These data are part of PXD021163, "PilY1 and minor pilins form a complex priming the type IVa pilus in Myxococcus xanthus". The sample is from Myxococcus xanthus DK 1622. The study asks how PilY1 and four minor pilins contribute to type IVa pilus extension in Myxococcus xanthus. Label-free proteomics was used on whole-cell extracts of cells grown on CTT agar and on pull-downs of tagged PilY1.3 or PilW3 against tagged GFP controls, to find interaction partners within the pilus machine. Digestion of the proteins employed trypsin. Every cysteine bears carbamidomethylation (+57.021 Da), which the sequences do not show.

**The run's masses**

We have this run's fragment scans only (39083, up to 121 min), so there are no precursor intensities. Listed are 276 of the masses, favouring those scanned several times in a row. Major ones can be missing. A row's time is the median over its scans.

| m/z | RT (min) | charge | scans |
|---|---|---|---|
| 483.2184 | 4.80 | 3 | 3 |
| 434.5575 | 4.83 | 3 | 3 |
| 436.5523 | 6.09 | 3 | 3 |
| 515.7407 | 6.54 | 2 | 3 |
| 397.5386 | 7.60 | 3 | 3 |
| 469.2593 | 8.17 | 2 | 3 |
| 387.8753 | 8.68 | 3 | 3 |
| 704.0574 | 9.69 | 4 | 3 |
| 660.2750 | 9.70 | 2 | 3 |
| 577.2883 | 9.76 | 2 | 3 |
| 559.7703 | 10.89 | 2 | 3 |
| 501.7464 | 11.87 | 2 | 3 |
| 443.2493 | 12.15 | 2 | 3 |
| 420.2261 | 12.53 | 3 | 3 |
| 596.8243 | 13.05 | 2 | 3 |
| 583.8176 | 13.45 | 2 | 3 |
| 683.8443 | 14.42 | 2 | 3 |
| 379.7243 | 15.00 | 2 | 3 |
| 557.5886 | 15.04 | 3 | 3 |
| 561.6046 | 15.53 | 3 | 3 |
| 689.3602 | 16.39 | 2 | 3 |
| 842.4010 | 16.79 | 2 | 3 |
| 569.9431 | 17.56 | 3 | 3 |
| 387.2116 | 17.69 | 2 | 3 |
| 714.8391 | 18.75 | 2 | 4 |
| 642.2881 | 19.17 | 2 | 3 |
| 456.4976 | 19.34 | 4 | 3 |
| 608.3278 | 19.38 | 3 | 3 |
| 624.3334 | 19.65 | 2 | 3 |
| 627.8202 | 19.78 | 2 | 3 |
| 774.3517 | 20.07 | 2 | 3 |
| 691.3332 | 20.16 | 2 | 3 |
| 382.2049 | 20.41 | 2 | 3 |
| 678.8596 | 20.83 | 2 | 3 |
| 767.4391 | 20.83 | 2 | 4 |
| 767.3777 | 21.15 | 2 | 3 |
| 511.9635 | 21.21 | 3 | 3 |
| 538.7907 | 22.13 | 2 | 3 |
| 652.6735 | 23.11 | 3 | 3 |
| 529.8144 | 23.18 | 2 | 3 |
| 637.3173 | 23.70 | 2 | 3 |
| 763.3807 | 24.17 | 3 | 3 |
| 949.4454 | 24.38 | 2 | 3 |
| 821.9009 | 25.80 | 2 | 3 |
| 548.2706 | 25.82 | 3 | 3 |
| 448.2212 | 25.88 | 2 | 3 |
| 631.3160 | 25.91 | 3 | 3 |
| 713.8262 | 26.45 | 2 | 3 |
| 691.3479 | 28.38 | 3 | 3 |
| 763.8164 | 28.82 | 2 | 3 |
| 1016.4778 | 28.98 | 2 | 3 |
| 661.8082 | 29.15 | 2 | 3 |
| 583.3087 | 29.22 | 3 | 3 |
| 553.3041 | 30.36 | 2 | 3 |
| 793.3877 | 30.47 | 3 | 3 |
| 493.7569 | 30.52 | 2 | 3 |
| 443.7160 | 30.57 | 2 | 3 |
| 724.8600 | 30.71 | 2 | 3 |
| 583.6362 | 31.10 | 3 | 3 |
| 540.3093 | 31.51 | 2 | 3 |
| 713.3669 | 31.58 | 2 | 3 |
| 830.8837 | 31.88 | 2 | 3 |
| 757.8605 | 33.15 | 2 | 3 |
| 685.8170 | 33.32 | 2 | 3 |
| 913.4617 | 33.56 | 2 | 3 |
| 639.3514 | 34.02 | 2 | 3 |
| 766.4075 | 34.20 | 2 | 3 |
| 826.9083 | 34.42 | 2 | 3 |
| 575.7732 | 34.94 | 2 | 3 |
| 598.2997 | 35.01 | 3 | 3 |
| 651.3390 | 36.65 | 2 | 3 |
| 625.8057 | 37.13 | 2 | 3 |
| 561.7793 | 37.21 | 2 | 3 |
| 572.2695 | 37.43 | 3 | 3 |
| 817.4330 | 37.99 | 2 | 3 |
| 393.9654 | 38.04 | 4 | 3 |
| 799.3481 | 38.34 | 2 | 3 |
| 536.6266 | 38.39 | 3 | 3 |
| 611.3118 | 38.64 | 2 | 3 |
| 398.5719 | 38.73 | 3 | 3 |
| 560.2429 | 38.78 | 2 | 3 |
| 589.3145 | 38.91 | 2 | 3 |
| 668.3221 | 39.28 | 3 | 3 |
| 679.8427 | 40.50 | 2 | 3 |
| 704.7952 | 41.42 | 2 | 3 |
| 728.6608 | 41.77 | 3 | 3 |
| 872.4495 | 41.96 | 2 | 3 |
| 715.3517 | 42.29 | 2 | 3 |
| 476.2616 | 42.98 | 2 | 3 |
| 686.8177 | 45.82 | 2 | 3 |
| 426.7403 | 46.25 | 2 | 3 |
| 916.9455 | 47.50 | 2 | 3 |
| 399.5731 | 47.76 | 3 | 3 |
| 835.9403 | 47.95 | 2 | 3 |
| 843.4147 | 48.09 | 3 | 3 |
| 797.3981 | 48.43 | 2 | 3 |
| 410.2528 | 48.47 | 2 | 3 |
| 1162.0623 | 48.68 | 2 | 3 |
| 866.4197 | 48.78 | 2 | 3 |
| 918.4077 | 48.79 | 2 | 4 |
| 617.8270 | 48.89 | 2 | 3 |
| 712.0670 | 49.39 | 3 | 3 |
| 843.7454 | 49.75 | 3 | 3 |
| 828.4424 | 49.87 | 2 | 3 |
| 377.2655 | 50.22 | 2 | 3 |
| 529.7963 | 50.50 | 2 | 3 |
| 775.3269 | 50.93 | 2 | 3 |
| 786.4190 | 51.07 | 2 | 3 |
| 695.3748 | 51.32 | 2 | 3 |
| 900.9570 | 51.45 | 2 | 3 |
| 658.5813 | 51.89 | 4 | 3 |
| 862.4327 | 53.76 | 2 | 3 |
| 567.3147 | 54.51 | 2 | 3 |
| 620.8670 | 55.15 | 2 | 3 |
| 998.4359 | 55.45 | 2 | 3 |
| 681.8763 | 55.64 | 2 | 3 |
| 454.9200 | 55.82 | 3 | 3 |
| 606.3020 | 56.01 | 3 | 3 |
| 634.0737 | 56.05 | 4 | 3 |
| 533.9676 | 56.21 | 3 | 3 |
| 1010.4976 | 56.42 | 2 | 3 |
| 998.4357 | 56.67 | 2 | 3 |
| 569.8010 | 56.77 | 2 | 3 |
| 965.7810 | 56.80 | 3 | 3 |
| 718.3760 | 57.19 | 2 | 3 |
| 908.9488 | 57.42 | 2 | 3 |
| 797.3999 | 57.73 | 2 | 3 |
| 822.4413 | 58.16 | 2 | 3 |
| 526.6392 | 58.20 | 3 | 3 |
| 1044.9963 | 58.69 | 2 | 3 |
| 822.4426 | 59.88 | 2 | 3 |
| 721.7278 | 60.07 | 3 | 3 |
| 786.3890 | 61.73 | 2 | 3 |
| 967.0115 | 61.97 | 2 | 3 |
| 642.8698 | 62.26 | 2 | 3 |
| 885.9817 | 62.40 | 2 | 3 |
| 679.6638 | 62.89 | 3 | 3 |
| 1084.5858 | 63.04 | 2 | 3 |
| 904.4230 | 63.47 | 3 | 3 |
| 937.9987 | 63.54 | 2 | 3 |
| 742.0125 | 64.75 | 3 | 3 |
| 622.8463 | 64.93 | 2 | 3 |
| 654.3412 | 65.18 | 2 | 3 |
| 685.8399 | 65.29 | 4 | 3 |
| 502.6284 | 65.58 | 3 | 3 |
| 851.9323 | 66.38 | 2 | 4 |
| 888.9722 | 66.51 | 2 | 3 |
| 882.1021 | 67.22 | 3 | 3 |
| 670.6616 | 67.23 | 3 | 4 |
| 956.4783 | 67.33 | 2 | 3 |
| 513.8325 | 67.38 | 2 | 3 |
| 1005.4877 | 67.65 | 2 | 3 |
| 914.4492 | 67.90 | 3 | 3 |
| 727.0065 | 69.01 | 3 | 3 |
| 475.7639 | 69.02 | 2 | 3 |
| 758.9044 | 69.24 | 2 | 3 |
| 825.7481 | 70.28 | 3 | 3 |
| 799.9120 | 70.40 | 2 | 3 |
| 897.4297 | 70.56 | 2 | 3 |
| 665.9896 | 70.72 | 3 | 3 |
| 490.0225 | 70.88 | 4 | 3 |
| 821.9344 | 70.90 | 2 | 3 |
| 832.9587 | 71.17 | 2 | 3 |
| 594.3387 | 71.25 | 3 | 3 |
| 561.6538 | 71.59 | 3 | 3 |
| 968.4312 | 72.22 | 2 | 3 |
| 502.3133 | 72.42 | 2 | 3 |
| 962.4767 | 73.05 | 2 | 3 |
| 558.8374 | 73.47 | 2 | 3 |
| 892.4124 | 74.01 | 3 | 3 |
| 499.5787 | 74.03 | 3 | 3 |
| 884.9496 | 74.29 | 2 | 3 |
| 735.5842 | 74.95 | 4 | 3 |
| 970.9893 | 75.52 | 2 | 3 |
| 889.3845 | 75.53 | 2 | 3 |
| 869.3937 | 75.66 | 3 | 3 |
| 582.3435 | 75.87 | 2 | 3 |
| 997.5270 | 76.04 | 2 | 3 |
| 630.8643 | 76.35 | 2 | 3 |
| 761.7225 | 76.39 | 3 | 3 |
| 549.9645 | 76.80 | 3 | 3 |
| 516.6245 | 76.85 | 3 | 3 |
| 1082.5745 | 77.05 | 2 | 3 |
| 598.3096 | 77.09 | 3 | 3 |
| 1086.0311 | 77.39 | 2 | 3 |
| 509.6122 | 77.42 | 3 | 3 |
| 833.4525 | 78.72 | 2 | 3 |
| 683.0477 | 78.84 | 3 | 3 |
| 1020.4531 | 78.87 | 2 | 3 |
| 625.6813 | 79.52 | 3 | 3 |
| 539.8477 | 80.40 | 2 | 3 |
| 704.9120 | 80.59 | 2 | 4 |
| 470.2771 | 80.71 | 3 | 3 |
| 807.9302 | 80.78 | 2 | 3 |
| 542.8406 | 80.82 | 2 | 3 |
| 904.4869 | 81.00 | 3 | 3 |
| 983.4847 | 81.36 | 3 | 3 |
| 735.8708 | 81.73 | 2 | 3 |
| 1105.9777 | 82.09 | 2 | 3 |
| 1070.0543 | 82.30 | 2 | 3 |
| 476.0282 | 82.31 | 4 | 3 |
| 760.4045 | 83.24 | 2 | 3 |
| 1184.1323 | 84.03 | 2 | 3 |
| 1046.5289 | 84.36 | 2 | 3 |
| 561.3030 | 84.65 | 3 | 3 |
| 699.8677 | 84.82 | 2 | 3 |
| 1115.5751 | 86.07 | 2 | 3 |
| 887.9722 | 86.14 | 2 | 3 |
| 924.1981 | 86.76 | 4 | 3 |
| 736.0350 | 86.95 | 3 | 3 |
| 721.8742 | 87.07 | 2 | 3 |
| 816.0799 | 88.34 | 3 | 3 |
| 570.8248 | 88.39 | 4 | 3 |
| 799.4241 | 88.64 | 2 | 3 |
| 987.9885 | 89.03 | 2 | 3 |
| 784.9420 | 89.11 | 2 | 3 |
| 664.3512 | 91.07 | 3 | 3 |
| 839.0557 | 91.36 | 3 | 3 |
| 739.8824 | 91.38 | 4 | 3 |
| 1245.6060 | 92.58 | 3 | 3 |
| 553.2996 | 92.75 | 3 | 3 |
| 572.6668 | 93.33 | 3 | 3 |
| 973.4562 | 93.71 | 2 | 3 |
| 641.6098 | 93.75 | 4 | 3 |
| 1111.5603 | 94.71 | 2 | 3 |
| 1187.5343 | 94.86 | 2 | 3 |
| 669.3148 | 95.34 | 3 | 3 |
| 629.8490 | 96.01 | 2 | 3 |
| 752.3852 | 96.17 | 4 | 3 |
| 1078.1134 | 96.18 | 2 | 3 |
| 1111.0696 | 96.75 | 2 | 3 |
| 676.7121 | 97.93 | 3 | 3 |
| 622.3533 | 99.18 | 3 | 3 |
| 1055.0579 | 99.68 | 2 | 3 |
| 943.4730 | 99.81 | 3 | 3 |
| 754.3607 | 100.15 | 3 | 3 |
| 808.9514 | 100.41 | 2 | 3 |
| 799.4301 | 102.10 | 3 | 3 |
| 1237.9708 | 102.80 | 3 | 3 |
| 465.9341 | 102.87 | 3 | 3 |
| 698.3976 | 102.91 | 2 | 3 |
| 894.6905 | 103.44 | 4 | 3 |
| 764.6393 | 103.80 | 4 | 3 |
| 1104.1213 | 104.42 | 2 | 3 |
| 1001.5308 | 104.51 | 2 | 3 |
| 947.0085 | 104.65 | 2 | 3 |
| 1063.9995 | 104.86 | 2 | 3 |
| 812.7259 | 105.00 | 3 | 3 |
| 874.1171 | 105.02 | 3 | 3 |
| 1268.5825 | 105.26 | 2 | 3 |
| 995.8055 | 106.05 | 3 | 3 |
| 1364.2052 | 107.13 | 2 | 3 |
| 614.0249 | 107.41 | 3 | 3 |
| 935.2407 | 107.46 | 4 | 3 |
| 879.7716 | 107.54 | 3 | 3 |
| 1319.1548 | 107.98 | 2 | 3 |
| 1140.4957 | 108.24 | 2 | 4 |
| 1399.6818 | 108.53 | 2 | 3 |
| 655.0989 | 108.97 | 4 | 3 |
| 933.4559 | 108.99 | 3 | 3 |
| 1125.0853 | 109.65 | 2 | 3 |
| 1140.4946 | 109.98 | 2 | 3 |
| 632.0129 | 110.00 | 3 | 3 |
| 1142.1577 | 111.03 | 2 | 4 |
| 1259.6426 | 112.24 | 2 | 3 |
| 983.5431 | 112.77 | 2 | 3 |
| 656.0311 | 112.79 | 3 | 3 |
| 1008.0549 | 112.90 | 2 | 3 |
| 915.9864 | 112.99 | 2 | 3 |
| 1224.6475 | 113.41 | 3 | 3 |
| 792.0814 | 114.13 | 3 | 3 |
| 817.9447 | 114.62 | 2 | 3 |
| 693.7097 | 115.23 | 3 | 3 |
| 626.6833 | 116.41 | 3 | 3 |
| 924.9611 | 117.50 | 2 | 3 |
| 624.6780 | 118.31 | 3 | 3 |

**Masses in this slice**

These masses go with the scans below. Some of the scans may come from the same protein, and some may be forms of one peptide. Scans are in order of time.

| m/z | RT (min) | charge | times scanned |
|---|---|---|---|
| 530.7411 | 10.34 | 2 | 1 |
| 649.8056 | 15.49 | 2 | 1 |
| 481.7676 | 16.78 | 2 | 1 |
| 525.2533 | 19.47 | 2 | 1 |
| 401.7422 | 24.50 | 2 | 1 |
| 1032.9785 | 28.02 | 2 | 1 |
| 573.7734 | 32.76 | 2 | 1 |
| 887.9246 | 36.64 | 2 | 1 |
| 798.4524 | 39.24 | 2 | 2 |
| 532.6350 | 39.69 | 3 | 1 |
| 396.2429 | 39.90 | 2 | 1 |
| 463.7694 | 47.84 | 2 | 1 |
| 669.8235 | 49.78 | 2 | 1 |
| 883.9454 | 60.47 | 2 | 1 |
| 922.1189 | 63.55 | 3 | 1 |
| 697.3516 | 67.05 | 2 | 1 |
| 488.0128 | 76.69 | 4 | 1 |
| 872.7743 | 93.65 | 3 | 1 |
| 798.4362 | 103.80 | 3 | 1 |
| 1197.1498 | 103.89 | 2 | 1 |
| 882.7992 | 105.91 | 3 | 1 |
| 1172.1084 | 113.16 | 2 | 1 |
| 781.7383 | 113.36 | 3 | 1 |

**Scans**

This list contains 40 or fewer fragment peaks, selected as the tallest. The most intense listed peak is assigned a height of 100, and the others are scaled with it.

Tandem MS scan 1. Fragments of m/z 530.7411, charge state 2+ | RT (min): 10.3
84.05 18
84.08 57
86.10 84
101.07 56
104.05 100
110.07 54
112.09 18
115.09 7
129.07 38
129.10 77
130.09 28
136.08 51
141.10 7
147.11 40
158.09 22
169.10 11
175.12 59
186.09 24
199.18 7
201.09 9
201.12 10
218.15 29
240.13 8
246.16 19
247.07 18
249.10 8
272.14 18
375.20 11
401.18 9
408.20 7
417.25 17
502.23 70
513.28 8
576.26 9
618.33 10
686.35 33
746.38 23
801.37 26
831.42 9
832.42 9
Labelled peaks:
mz,ion
104.05,imm M
129.10,y(1)-H2O
502.23,y(10) 2+
84.08,imm K-NH3
101.07,a(2)
147.11,y(1)
129.07,b(2)
686.35,y(7)
218.15,y(2)
130.09,y(1)-NH3
801.37,y(8)
84.05,imm Q-NH3
417.25,y(4)
201.12,y(2)-NH3
ID: GAMDGPDAQAK
Chance of being right: 0.99

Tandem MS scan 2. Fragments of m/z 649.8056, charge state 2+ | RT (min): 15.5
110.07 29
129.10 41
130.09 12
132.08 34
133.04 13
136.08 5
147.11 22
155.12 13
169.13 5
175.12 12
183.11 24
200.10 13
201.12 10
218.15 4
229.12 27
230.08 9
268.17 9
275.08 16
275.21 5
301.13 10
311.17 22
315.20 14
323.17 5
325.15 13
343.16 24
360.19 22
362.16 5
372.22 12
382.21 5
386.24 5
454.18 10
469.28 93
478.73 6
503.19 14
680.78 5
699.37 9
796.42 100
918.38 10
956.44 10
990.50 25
Labelled peaks:
mz,ion
796.42,y(8)
469.28,y(5)
129.10,y(1)-H2O
229.12,b(2)
343.16,b(3)
147.11,y(1)
275.08,internal NC
315.20,y(3)
503.19,b(4)
325.15,b(3)-H2O
133.04,imm C(cam)
130.09,y(1)-NH3
372.22,y(4)
201.12,a(2)
956.44,y(9)
699.37,y(7)
230.08,internal DN
478.73,y(9) 2+
323.17,internal PGPA
218.15,y(2)
ID: LDNCPTEPGPAK
Chance of being right: 0.99

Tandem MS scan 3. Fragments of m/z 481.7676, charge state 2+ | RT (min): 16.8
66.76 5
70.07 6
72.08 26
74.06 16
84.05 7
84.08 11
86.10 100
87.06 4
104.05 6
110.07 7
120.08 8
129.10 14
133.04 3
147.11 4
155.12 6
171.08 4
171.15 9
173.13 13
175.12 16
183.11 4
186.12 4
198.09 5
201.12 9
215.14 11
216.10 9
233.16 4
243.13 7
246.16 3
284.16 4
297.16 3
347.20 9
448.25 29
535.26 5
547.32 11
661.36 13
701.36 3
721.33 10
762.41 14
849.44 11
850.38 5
Labelled peaks:
mz,ion
86.10,imm L/I
448.25,y(4)
72.08,imm V
175.12,y(1)
74.06,imm T
762.41,y(7)
173.13,a(2)
661.36,y(6)
547.32,y(5)
849.44,y(8)
347.20,y(3)
201.12,b(2)
216.10,internal TN
198.09,internal TN-H2O
284.16,b(3)-H2O
87.06,imm N
183.11,b(2)-H2O
246.16,y(2)
ID: LSTNVTTAR
Chance of being right: 0.99

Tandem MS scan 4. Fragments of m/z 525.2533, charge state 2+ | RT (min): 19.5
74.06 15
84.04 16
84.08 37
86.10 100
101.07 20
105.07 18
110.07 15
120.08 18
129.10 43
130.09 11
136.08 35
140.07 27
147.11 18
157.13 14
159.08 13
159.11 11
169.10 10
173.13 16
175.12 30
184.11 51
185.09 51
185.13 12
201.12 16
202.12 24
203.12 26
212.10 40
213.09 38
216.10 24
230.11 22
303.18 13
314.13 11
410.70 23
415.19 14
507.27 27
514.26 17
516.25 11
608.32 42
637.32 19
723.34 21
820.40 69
Labelled peaks:
mz,ion
820.40,y(8)
608.32,y(6)
212.10,b(2)-H2O
213.09,b(2)-NH3
175.12,y(1)
507.27,y(5)
202.12,a(2)
410.70,y(8) 2+
230.11,b(2)
723.34,y(7)
101.07,a(1)
120.08,imm F
84.04,imm Q-NH3
74.06,imm T
303.18,y(3)
314.13,internal TPD
516.25,precursor-H2O 2+
ID: QTPDTGFGAR
Chance of being right: 0.99

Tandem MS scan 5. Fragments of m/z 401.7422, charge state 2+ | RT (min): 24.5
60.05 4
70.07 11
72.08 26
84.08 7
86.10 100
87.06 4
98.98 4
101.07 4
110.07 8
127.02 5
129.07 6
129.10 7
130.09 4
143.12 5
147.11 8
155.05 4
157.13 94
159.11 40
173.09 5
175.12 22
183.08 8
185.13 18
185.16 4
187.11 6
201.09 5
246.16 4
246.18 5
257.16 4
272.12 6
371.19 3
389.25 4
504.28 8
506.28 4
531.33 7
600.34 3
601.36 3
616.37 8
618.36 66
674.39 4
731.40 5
Labelled peaks:
mz,ion
86.10,imm L/I
157.13,a(2)
618.36,y(6)
72.08,imm V
175.12,y(1)
185.13,b(2)
531.33,y(5)
60.05,imm S
257.16,y(2)-NH3
600.34,y(6)-H2O
ID: AISGSLVR
Chance of being right: 0.90

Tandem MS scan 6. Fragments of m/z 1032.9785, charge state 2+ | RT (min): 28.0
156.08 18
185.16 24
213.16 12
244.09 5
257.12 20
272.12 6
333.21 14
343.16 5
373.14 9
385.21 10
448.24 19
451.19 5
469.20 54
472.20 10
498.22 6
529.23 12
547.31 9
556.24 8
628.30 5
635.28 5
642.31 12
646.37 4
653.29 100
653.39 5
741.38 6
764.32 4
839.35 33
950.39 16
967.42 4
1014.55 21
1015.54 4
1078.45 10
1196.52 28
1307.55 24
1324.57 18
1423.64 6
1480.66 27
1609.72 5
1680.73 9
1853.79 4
Labelled peaks:
mz,ion
653.29,y(6)
469.20,y(4)
839.35,y(8)
1196.52,y(11)
1480.66,y(14)
185.16,a(2)
1307.55,y(12)-NH3
257.12,y(2)
156.08,y(1)
1324.57,y(12)
950.39,y(9)-NH3
642.31,b(7)
213.16,b(2)
1078.45,y(10)-NH3
385.21,b(4)
1680.73,y(16)
373.14,internal GDAE
556.24,y(5)
272.12,internal VGD
741.38,b(8)
498.22,internal PSPDT
1423.64,y(13)
343.16,internal VGDA
635.28,y(6)-H2O
451.19,y(4)-H2O
1609.72,y(15)
244.09,internal GDA
764.32,y(7)-H2O
967.42,y(9)
ID: IVGDAEGVQTQQGEPSPDTH
Chance of being right: 0.99

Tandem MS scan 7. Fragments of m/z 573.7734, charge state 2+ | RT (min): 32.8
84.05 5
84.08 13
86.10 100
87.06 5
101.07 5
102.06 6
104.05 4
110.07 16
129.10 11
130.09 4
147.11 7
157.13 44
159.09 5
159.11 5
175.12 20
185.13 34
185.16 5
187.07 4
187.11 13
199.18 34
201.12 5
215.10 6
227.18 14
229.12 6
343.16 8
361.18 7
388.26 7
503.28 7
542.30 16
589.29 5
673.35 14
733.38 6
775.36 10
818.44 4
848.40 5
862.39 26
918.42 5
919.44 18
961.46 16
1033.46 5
Labelled peaks:
mz,ion
86.10,imm L/I
175.12,y(1)
542.30,y(5)
673.35,y(6)
343.16,b(3)
229.12,b(2)
201.12,a(2)
1033.46,y(9)
87.06,imm N
918.42,y(8)
104.05,imm M
ID: IDNMMGPNVR
Chance of being right: 0.99
Likely also present: LLADTEDGLAK (2+, m/z 573.31): y(1) 147.11, b(2) 227.18, y(4) 388.26, y(5) 503.28, y(7) 733.38, y(8) 848.40, y(9) 919.44

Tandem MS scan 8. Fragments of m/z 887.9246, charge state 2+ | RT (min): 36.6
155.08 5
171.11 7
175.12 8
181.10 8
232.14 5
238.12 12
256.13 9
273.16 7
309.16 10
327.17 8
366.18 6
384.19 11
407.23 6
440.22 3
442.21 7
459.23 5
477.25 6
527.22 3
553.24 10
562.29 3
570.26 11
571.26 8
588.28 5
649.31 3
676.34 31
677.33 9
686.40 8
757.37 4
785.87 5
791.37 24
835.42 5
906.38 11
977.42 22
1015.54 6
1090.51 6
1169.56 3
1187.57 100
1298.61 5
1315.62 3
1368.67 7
Labelled peaks:
mz,ion
1187.57,y(11)
676.34,y(6)
791.37,y(7)
977.42,y(9)
238.12,internal GPT-H2O
570.26,b(6)-H2O
384.19,internal GPTQ
906.38,y(8)
309.16,internal PTQ-H2O
256.13,internal GPT
571.26,b(6)-NH3
327.17,internal PTQ
175.12,y(1)
442.21,b(5)-H2O
1090.51,y(10)
155.08,internal GP
232.14,y(2)
588.28,b(6)
1298.61,y(12)-NH3
785.87,y(15) 2+
757.37,y(14) 2+
1169.56,y(11)-H2O
1315.62,y(12)
649.31,y(12)-H2O 2+
562.29,y(5)
ID: GFGPTQPIADN[Deamidated]NTTQGR
Chance of being right: 0.95
Lower-ranked matches: GFGPTQPIADNN[Deamidated]TTQGR [0.05]
The site of the modification is ambiguous.

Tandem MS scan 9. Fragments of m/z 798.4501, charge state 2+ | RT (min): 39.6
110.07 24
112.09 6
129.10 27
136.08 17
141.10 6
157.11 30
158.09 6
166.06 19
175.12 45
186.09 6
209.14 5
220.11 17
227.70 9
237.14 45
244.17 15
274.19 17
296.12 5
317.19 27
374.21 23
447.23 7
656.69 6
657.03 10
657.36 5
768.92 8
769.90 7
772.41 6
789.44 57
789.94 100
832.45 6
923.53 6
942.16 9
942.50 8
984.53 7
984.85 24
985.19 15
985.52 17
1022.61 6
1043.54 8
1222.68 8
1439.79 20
Labelled peaks:
mz,ion
789.94,precursor-NH3 2+
789.44,precursor-H2O 2+
237.14,b(2)-NH3
175.12,y(1)
157.11,y(1)-H2O
374.21,y(3)
1439.79,y(14)
1222.68,b(12)
1043.54,y(10)
1022.61,b(10)
923.53,b(9)
112.09,imm R-NH3
158.09,y(1)-NH3
ID: RPLSVSPSVVAEQAR
Chance of being right: 0.90

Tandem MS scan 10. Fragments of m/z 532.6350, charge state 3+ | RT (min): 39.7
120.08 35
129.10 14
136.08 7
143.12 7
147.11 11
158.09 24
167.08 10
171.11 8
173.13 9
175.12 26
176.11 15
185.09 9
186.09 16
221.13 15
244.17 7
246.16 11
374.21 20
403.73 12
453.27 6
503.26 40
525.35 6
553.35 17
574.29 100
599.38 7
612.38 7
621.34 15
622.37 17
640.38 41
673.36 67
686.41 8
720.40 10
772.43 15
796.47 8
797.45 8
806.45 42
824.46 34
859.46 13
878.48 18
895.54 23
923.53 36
Same neutral mass as scan 9, at another charge and at about the same time. The peaks in common include that scan's b(9), y(1) and y(3).
Labelled peaks:
mz,ion
574.29,y(5)
673.36,y(6)
806.45,b(8)-H2O
640.38,b(6)
503.26,y(4)
923.53,b(9)
824.46,b(8)
175.12,y(1)
158.09,y(1)-NH3
895.54,a(9)
374.21,y(3)
622.37,b(6)-H2O
553.35,b(5)
772.43,y(7)
859.46,y(8)
403.73,b(8)-H2O 2+
246.16,y(2)
167.08,internal SP-H2O
185.09,internal SP
796.47,a(8)
171.11,internal VA
143.12,internal VA-CO
612.38,a(6)
453.27,b(9)-H2O 2+
525.35,a(5)
ID: RPLSVSPSVVAEQAR
Chance of being right: 0.99

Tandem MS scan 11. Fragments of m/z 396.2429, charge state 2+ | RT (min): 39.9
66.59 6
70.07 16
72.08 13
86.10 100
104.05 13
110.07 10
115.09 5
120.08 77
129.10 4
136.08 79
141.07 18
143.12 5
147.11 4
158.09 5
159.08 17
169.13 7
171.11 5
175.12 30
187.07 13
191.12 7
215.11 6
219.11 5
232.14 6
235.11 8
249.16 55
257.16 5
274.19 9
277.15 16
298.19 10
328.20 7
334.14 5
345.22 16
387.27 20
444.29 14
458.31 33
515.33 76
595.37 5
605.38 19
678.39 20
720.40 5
Labelled peaks:
mz,ion
86.10,imm L/I
136.08,imm Y
515.33,y(5)
249.16,a(2)
175.12,y(1)
678.39,y(6)
277.15,b(2)
345.22,y(3)
444.29,y(4)
72.08,imm V
235.11,internal YA
328.20,y(3)-NH3
232.14,y(2)
215.11,y(2)-NH3
171.11,internal AV
143.12,internal AV-CO
158.09,y(1)-NH3
ID: LYAVLGR
Chance of being right: 0.99
Likely also present: ADFAIVR (2+, m/z 396.22): b(2) 187.07, y(2) 274.19, b(3) 334.14, y(3) 387.27, y(4) 458.31, y(5) 605.38, y(6) 720.40

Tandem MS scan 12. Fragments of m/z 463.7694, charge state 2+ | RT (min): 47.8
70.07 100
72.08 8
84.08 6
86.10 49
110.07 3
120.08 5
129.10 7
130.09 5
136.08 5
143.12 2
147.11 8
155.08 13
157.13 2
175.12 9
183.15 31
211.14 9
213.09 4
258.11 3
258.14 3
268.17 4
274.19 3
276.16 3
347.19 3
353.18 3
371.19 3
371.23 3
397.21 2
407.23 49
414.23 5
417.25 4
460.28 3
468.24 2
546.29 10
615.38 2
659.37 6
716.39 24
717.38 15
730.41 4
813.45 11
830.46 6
Labelled peaks:
mz,ion
70.07,imm P
407.23,y(7) 2+
86.10,imm L/I
183.15,a(2)
716.39,y(6)
155.08,internal PG
813.45,y(7)
546.29,y(4)
211.14,b(2)
175.12,y(1)
659.37,y(5)
268.17,b(3)
417.25,y(3)
397.21,internal PGIE
ID: IPGIELER
Chance of being right: 0.99

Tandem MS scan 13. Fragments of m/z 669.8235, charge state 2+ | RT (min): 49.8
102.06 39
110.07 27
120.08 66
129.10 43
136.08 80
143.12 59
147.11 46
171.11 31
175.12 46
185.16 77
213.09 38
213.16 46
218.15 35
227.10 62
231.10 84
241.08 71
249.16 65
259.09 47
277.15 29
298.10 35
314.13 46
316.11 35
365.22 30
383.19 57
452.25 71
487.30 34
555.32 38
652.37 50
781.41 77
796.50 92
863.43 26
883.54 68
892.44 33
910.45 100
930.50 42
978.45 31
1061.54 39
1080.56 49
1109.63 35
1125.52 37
Labelled peaks:
mz,ion
910.45,y(8)
231.10,a(2)
781.41,y(7)
452.25,y(4)
241.08,b(2)-H2O
120.08,imm F
143.12,internal GL-CO
652.37,y(6)
1080.56,y(10)
259.09,b(2)
147.11,y(1)
129.10,y(1)-H2O
102.06,a(1)
316.11,b(3)
298.10,b(3)-H2O
218.15,y(2)
892.44,y(8)-H2O
171.11,internal GL
365.22,y(3)
ID: EEGLEETVSFAK
Chance of being right: 0.99
Likely also present: ETPESPVIALQR (2+, m/z 670.36): y(1) 175.12, y(4) 487.30, y(7) 796.50, y(8) 883.54, y(10) 1109.63

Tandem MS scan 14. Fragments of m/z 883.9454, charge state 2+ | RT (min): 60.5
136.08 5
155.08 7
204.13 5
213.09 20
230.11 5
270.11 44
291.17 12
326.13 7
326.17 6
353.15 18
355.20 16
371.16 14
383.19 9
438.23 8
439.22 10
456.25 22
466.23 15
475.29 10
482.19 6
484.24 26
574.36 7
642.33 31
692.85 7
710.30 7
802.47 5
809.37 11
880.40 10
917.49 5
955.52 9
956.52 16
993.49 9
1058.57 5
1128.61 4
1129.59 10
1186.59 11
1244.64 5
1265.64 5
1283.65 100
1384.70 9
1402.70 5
Labelled peaks:
mz,ion
1283.65,y(13)
270.11,b(3)
642.33,y(13) 2+
484.24,b(5)
456.25,a(5)
213.09,internal PD
355.20,a(4)
466.23,b(5)-H2O
291.17,y(3)
1186.59,y(12)
475.29,y(5)
383.19,b(4)
1384.70,y(14)
692.85,y(14) 2+
574.36,y(6)
155.08,b(2)
326.17,internal PDL
482.19,internal PGPDD
802.47,y(8)
204.13,y(2)
917.49,y(9)
1265.64,y(13)-H2O
ID: GPDLTPGPDDEVVALSGK
Chance of being right: 0.99

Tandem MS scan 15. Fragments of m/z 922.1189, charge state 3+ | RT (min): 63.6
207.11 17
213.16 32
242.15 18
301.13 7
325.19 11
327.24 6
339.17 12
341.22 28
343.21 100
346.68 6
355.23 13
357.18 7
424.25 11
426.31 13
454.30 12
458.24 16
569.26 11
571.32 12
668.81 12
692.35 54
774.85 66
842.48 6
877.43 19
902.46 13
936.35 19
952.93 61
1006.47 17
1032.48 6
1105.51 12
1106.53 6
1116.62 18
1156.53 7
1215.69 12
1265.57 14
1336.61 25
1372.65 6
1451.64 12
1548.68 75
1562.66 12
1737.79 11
Labelled peaks:
mz,ion
343.21,y(3)
1548.68,y(14)
774.85,y(14) 2+
952.93,y(18) 2+
692.35,y(6)
213.16,b(2)
341.22,b(4)
1336.61,y(12)
877.43,y(8)
242.15,internal LAG
1006.47,y(9)
458.24,y(4)
1265.57,y(11)
355.23,internal LAGL
426.31,a(5)
1451.64,y(13)
454.30,b(5)
668.81,y(12) 2+
1105.51,y(21) 2+
569.26,internal PASTPN[Deamidated]
357.18,internal TPAS
346.68,y(6) 2+
842.48,b(9)-H2O
ID: VLAGLTFGTPASTPN[Deamidated]ACVEGQPHDPAR
Chance of being right: 0.99

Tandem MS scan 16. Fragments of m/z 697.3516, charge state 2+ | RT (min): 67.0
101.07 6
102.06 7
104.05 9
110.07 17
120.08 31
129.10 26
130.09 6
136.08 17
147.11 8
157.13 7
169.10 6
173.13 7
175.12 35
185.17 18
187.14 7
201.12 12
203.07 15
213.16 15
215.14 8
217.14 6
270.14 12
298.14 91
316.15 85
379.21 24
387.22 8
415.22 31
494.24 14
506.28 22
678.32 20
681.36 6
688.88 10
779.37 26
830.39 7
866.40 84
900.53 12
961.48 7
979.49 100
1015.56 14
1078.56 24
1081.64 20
Labelled peaks:
mz,ion
979.49,y(9)
298.14,b(3)-H2O
316.15,b(3)
866.40,y(8)
175.12,y(1)
415.22,b(4)
779.37,y(7)
1078.56,y(10)
506.28,y(4)
678.32,y(6)
185.17,internal LV-CO
203.07,b(2)
213.16,internal LV
201.12,internal SL
104.05,imm M
387.22,a(4)
173.13,internal SL-CO
961.48,y(9)-H2O
ID: DSLVLSTGDLMSR
Chance of being right: 0.99

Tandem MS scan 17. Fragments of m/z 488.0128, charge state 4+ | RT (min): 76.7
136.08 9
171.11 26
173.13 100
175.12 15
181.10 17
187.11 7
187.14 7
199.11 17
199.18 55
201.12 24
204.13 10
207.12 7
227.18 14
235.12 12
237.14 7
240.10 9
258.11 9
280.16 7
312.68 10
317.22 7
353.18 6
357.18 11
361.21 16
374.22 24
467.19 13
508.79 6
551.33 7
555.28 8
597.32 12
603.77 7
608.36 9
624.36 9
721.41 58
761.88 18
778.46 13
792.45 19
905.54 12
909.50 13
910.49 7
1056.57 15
Labelled peaks:
mz,ion
199.18,a(2)
761.88,y(14) 2+
1056.57,y(10)
227.18,b(2)
909.50,y(9)
778.46,y(8)
467.19,internal DDVH
597.32,y(11) 2+
204.13,y(2)
608.36,y(6)
551.33,y(5)
187.11,y(2)-NH3
317.22,y(3)
ID: LITVDDVHFMGLGPHLGK
Chance of being right: 0.99

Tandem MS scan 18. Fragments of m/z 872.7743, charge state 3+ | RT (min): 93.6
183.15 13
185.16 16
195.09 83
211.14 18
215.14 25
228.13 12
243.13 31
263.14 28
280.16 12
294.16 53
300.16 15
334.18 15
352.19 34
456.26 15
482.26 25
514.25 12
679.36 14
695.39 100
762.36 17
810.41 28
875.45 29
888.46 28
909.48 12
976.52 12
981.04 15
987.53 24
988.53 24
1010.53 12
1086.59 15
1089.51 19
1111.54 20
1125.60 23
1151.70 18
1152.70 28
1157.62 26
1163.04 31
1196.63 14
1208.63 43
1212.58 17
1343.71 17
Labelled peaks:
mz,ion
695.39,y(7)
1208.63,y(12)
810.41,y(8)
1111.54,b(10)
456.26,y(4)
300.16,internal PTT
679.36,internal PPQWGL
909.48,y(9)
514.25,internal PTTVD
1010.53,y(10)
ID: TAMEPPQWGLPSLPTTVDPAAPSPR
Chance of being right: 0.90
Likely also present: GHVFSSETDSEVFAHLISEELER (3+, m/z 873.42): b(2) 195.09, b(3) 294.16, y(6) 762.36, y(7) 875.45, y(8) 988.53, y(9) 1125.60, y(10) 1196.63, y(11) 1343.71

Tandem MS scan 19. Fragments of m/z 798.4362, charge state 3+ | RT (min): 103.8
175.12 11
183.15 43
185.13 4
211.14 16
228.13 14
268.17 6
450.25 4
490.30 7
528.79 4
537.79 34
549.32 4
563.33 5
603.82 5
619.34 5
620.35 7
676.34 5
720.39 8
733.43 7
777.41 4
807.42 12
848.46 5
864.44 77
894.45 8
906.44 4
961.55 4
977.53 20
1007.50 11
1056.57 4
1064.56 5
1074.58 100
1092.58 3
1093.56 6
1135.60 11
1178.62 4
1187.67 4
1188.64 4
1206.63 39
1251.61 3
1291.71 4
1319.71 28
Labelled peaks:
mz,ion
1074.58,y(10)
864.44,y(8)
183.15,internal LP-CO
1206.63,b(13)
537.79,y(10) 2+
1319.71,b(14)
977.53,y(9)
211.14,internal LP
228.13,b(3)
807.42,y(7)
175.12,y(1)
1135.60,b(12)
894.45,b(9)
720.39,y(6)
490.30,y(4)
268.17,internal PIG
1064.56,b(11)
619.34,y(5)
603.82,b(13) 2+
1187.67,y(11)
528.79,y(10)-H2O 2+
1056.57,y(10)-H2O
185.13,internal AL
ID: GGLMDLGLHLGAALPIGSTETLTR
Chance of being right: 0.99

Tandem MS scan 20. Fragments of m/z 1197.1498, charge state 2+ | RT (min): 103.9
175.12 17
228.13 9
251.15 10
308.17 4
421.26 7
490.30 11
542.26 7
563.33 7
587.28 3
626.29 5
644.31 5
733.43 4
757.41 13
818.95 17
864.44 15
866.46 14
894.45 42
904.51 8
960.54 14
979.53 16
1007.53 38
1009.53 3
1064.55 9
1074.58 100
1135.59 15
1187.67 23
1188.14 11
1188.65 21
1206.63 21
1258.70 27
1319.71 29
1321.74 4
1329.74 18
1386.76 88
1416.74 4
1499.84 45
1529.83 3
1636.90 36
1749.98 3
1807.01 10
Same neutral mass as scan 19, in a different charge state and at about the same time. The peaks in common include scan 19's b(12), b(13), b(14), y(1), y(4), y(8), y(10) and y(11).
Labelled peaks:
mz,ion
1074.58,y(10)
1386.76,y(14)
1499.84,y(15)
894.45,b(9)
1007.53,b(10)
1636.90,y(16)
1319.71,b(14)
1258.70,y(12)
1187.67,y(11)
1188.65,precursor-H2O 2+ 13C
1206.63,b(13)
1329.74,y(13)
818.95,y(16) 2+
175.12,y(1)
1135.59,b(12)
864.44,y(8)
960.54,y(19) 2+
866.46,a(9)
1188.14,precursor-H2O 2+
490.30,y(4)
1807.01,y(18)
251.15,internal LH
228.13,b(3)
1064.55,b(11)
421.26,internal LGLH
644.31,b(7)
626.29,b(7)-H2O
308.17,internal GLH
587.28,b(6)
1529.83,b(16)
1749.98,y(17)
ID: GGLMDLGLHLGAALPIGSTETLTR
Chance of being right: 0.99

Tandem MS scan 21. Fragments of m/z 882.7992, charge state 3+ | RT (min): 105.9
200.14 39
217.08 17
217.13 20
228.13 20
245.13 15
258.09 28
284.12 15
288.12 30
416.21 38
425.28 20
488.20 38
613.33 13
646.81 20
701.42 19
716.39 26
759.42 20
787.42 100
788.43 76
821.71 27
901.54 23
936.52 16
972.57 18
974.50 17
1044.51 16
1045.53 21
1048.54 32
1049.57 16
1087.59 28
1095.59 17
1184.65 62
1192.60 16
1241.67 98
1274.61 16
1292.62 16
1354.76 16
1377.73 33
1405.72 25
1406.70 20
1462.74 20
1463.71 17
Labelled peaks:
mz,ion
787.42,b(8)
1241.67,y(13)
1184.65,y(12)
200.14,internal QV-CO
1087.59,y(11)
258.09,internal PC
716.39,b(7)
1405.72,b(13)
901.54,y(9)
1462.74,b(14)
759.42,a(8)
228.13,internal QV
646.81,b(12) 2+
701.42,y(7)
972.57,y(10)
1354.76,y(14)
1292.62,b(12)
1274.61,b(12)-H2O
1044.51,b(10)
245.13,b(4) 2+
284.12,internal PDA
ID: FRGQVGAAPCFTIGPDALSGLAEALK
Chance of being right: 0.45
Lower-ranked matches: FRGQVGAAPCFTLGPDALSGLAEALK [0.45]
Leucine and isoleucine cannot be told apart here.

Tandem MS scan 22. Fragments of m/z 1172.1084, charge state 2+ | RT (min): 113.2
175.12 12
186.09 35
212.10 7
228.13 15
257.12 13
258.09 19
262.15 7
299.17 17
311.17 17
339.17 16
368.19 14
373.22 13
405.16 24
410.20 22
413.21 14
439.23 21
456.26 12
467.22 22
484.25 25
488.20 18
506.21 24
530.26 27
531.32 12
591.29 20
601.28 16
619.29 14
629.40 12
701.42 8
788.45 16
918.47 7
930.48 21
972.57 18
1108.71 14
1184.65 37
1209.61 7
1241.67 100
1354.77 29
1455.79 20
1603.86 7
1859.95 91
Labelled peaks:
mz,ion
1241.67,y(13)
1859.95,y(18)
1184.65,y(12)
186.09,b(2)
1354.77,y(14)
484.25,b(6)
405.16,internal PCF
467.22,b(6)-NH3
930.48,y(18) 2+
1455.79,y(15)
258.09,internal PC
972.57,y(10)
299.17,internal VGAA
788.45,y(8)
228.13,internal QV
413.21,b(5)
619.29,internal PCFTI
531.32,y(5)
456.26,a(6)
701.42,y(7)
ID: GQVGAAPCFTIGPDALSGLAEALK
Chance of being right: 0.45
Lower-ranked matches: GQVGAAPCFTLGPDALSGLAEALK [0.45]
Leucine and isoleucine cannot be told apart here.

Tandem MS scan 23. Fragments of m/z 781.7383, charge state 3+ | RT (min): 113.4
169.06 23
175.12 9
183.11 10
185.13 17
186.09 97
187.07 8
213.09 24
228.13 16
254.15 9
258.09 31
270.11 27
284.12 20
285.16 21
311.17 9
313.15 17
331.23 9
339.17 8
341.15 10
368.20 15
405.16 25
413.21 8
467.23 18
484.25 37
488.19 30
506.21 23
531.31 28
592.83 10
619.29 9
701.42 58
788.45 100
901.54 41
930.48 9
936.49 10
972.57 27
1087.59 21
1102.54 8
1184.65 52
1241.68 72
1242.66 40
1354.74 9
Labelled peaks:
mz,ion
788.45,y(8)
186.09,b(2)
1241.68,y(13)
701.42,y(7)
1184.65,y(12)
901.54,y(9)
484.25,b(6)
531.31,y(5)
270.11,internal GPD
972.57,y(10)
405.16,internal PCF
213.09,internal PD
169.06,b(2)-NH3
506.21,internal PCFT
1087.59,y(11)
285.16,b(3)
284.12,internal PDA
467.23,b(6)-NH3
185.13,internal AL
228.13,internal QV
592.83,y(12) 2+
341.15,internal GPDA
331.23,y(3)
930.48,y(18) 2+
619.29,internal PCFTI
1354.74,y(14)
413.21,b(5)
187.07,internal DA
1102.54,b(11)
ID: GQVGAAPCFTIGPDALSGLAEALK
Chance of being right: 0.50
Lower-ranked matches: GQVGAAPCFTLGPDALSGLAEALK [0.50]
Leucine and isoleucine cannot be told apart here.

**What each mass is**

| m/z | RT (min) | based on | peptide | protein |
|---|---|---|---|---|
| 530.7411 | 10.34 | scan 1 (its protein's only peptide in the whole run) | GAMDGPDAQAK | Major facilitator family transporter (Q1D0C6) (rests on one peptide) |
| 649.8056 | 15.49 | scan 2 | LDNCPTEPGPAK | OmpA domain protein (Q1D2C6) |
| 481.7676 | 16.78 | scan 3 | LSTNVTTAR | Uncharacterized protein (Q1D9L9) |
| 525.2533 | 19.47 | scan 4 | QTPDTGFGAR | Uncharacterized protein (Q1D9L9) |
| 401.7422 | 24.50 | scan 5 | AISGSLVR | ssnA |
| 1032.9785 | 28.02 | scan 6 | IVGDAEGVQTQQGEPSPDTH | OmpA domain protein (Q1D2C6) |
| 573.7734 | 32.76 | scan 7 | IDNMMGPNVR | Uncharacterized protein (Q1D9L9) |
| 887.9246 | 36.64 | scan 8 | GFGPTQPIADN[Deamidated]NTTQGR (site uncertain) | OmpA domain protein (Q1D2C6) |
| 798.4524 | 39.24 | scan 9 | RPLSVSPSVVAEQAR | ssnA |
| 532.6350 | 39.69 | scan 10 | RPLSVSPSVVAEQAR | ssnA |
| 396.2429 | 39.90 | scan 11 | LYAVLGR | ssnA |
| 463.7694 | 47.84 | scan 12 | IPGIELER | OmpA domain protein (Q1D2C6) |
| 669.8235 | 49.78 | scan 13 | EEGLEETVSFAK | ssnA |
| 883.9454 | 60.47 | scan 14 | GPDLTPGPDDEVVALSGK | ssnA |
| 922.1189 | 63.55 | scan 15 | VLAGLTFGTPASTPN[Deamidated]ACVEGQPHDPAR | OmpA domain protein (Q1D2C6) |
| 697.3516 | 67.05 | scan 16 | DSLVLSTGDLMSR | OmpA domain protein (Q1D2C6) |
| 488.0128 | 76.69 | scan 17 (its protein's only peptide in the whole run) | LITVDDVHFMGLGPHLGK | Hemin ABC transporter, periplasmic hemin-binding protein (Q1DCP7) (rests on one peptide) |
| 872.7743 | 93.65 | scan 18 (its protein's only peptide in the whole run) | TAMEPPQWGLPSLPTTVDPAAPSPR | Patatin-like phospholipase family protein (Q1DCU7) (rests on one peptide) |
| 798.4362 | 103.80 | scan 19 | GGLMDLGLHLGAALPIGSTETLTR | OmpA domain protein (Q1D2C6) |
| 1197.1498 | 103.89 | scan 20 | GGLMDLGLHLGAALPIGSTETLTR | OmpA domain protein (Q1D2C6) |
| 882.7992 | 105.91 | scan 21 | FRGQVGAAPCFTIGPDALSGLAEALK (I or L uncertain) | ssnA |
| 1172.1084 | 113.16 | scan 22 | GQVGAAPCFTIGPDALSGLAEALK (I or L uncertain) | ssnA |
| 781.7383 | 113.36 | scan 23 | GQVGAAPCFTIGPDALSGLAEALK (I or L uncertain) | ssnA |

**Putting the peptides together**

- Scans 2, 6, 8, 12, 15, 16, 19 and 20: 7 peptides of OmpA domain protein (MXAN_5042, Q1D2C6). These scans cover residues 55-62, 71-83, 176-199, 318-344, 484-495, 595-611 and 621-640 of its 640 residues.
- Scans 3, 4 and 7: 3 peptides of Uncharacterized protein (MXAN_2434, Q1D9L9). These scans cover residues 4-32 of its 188 residues.
- Scans 5, 9, 10, 11, 13, 14, 21, 22 and 23: 7 peptides of SsnA protein (ssnA, Q1CYT7). These scans cover residues 34-51, 64-70, 128-135, 163-174, 180-205 and 400-414 of its 430 residues.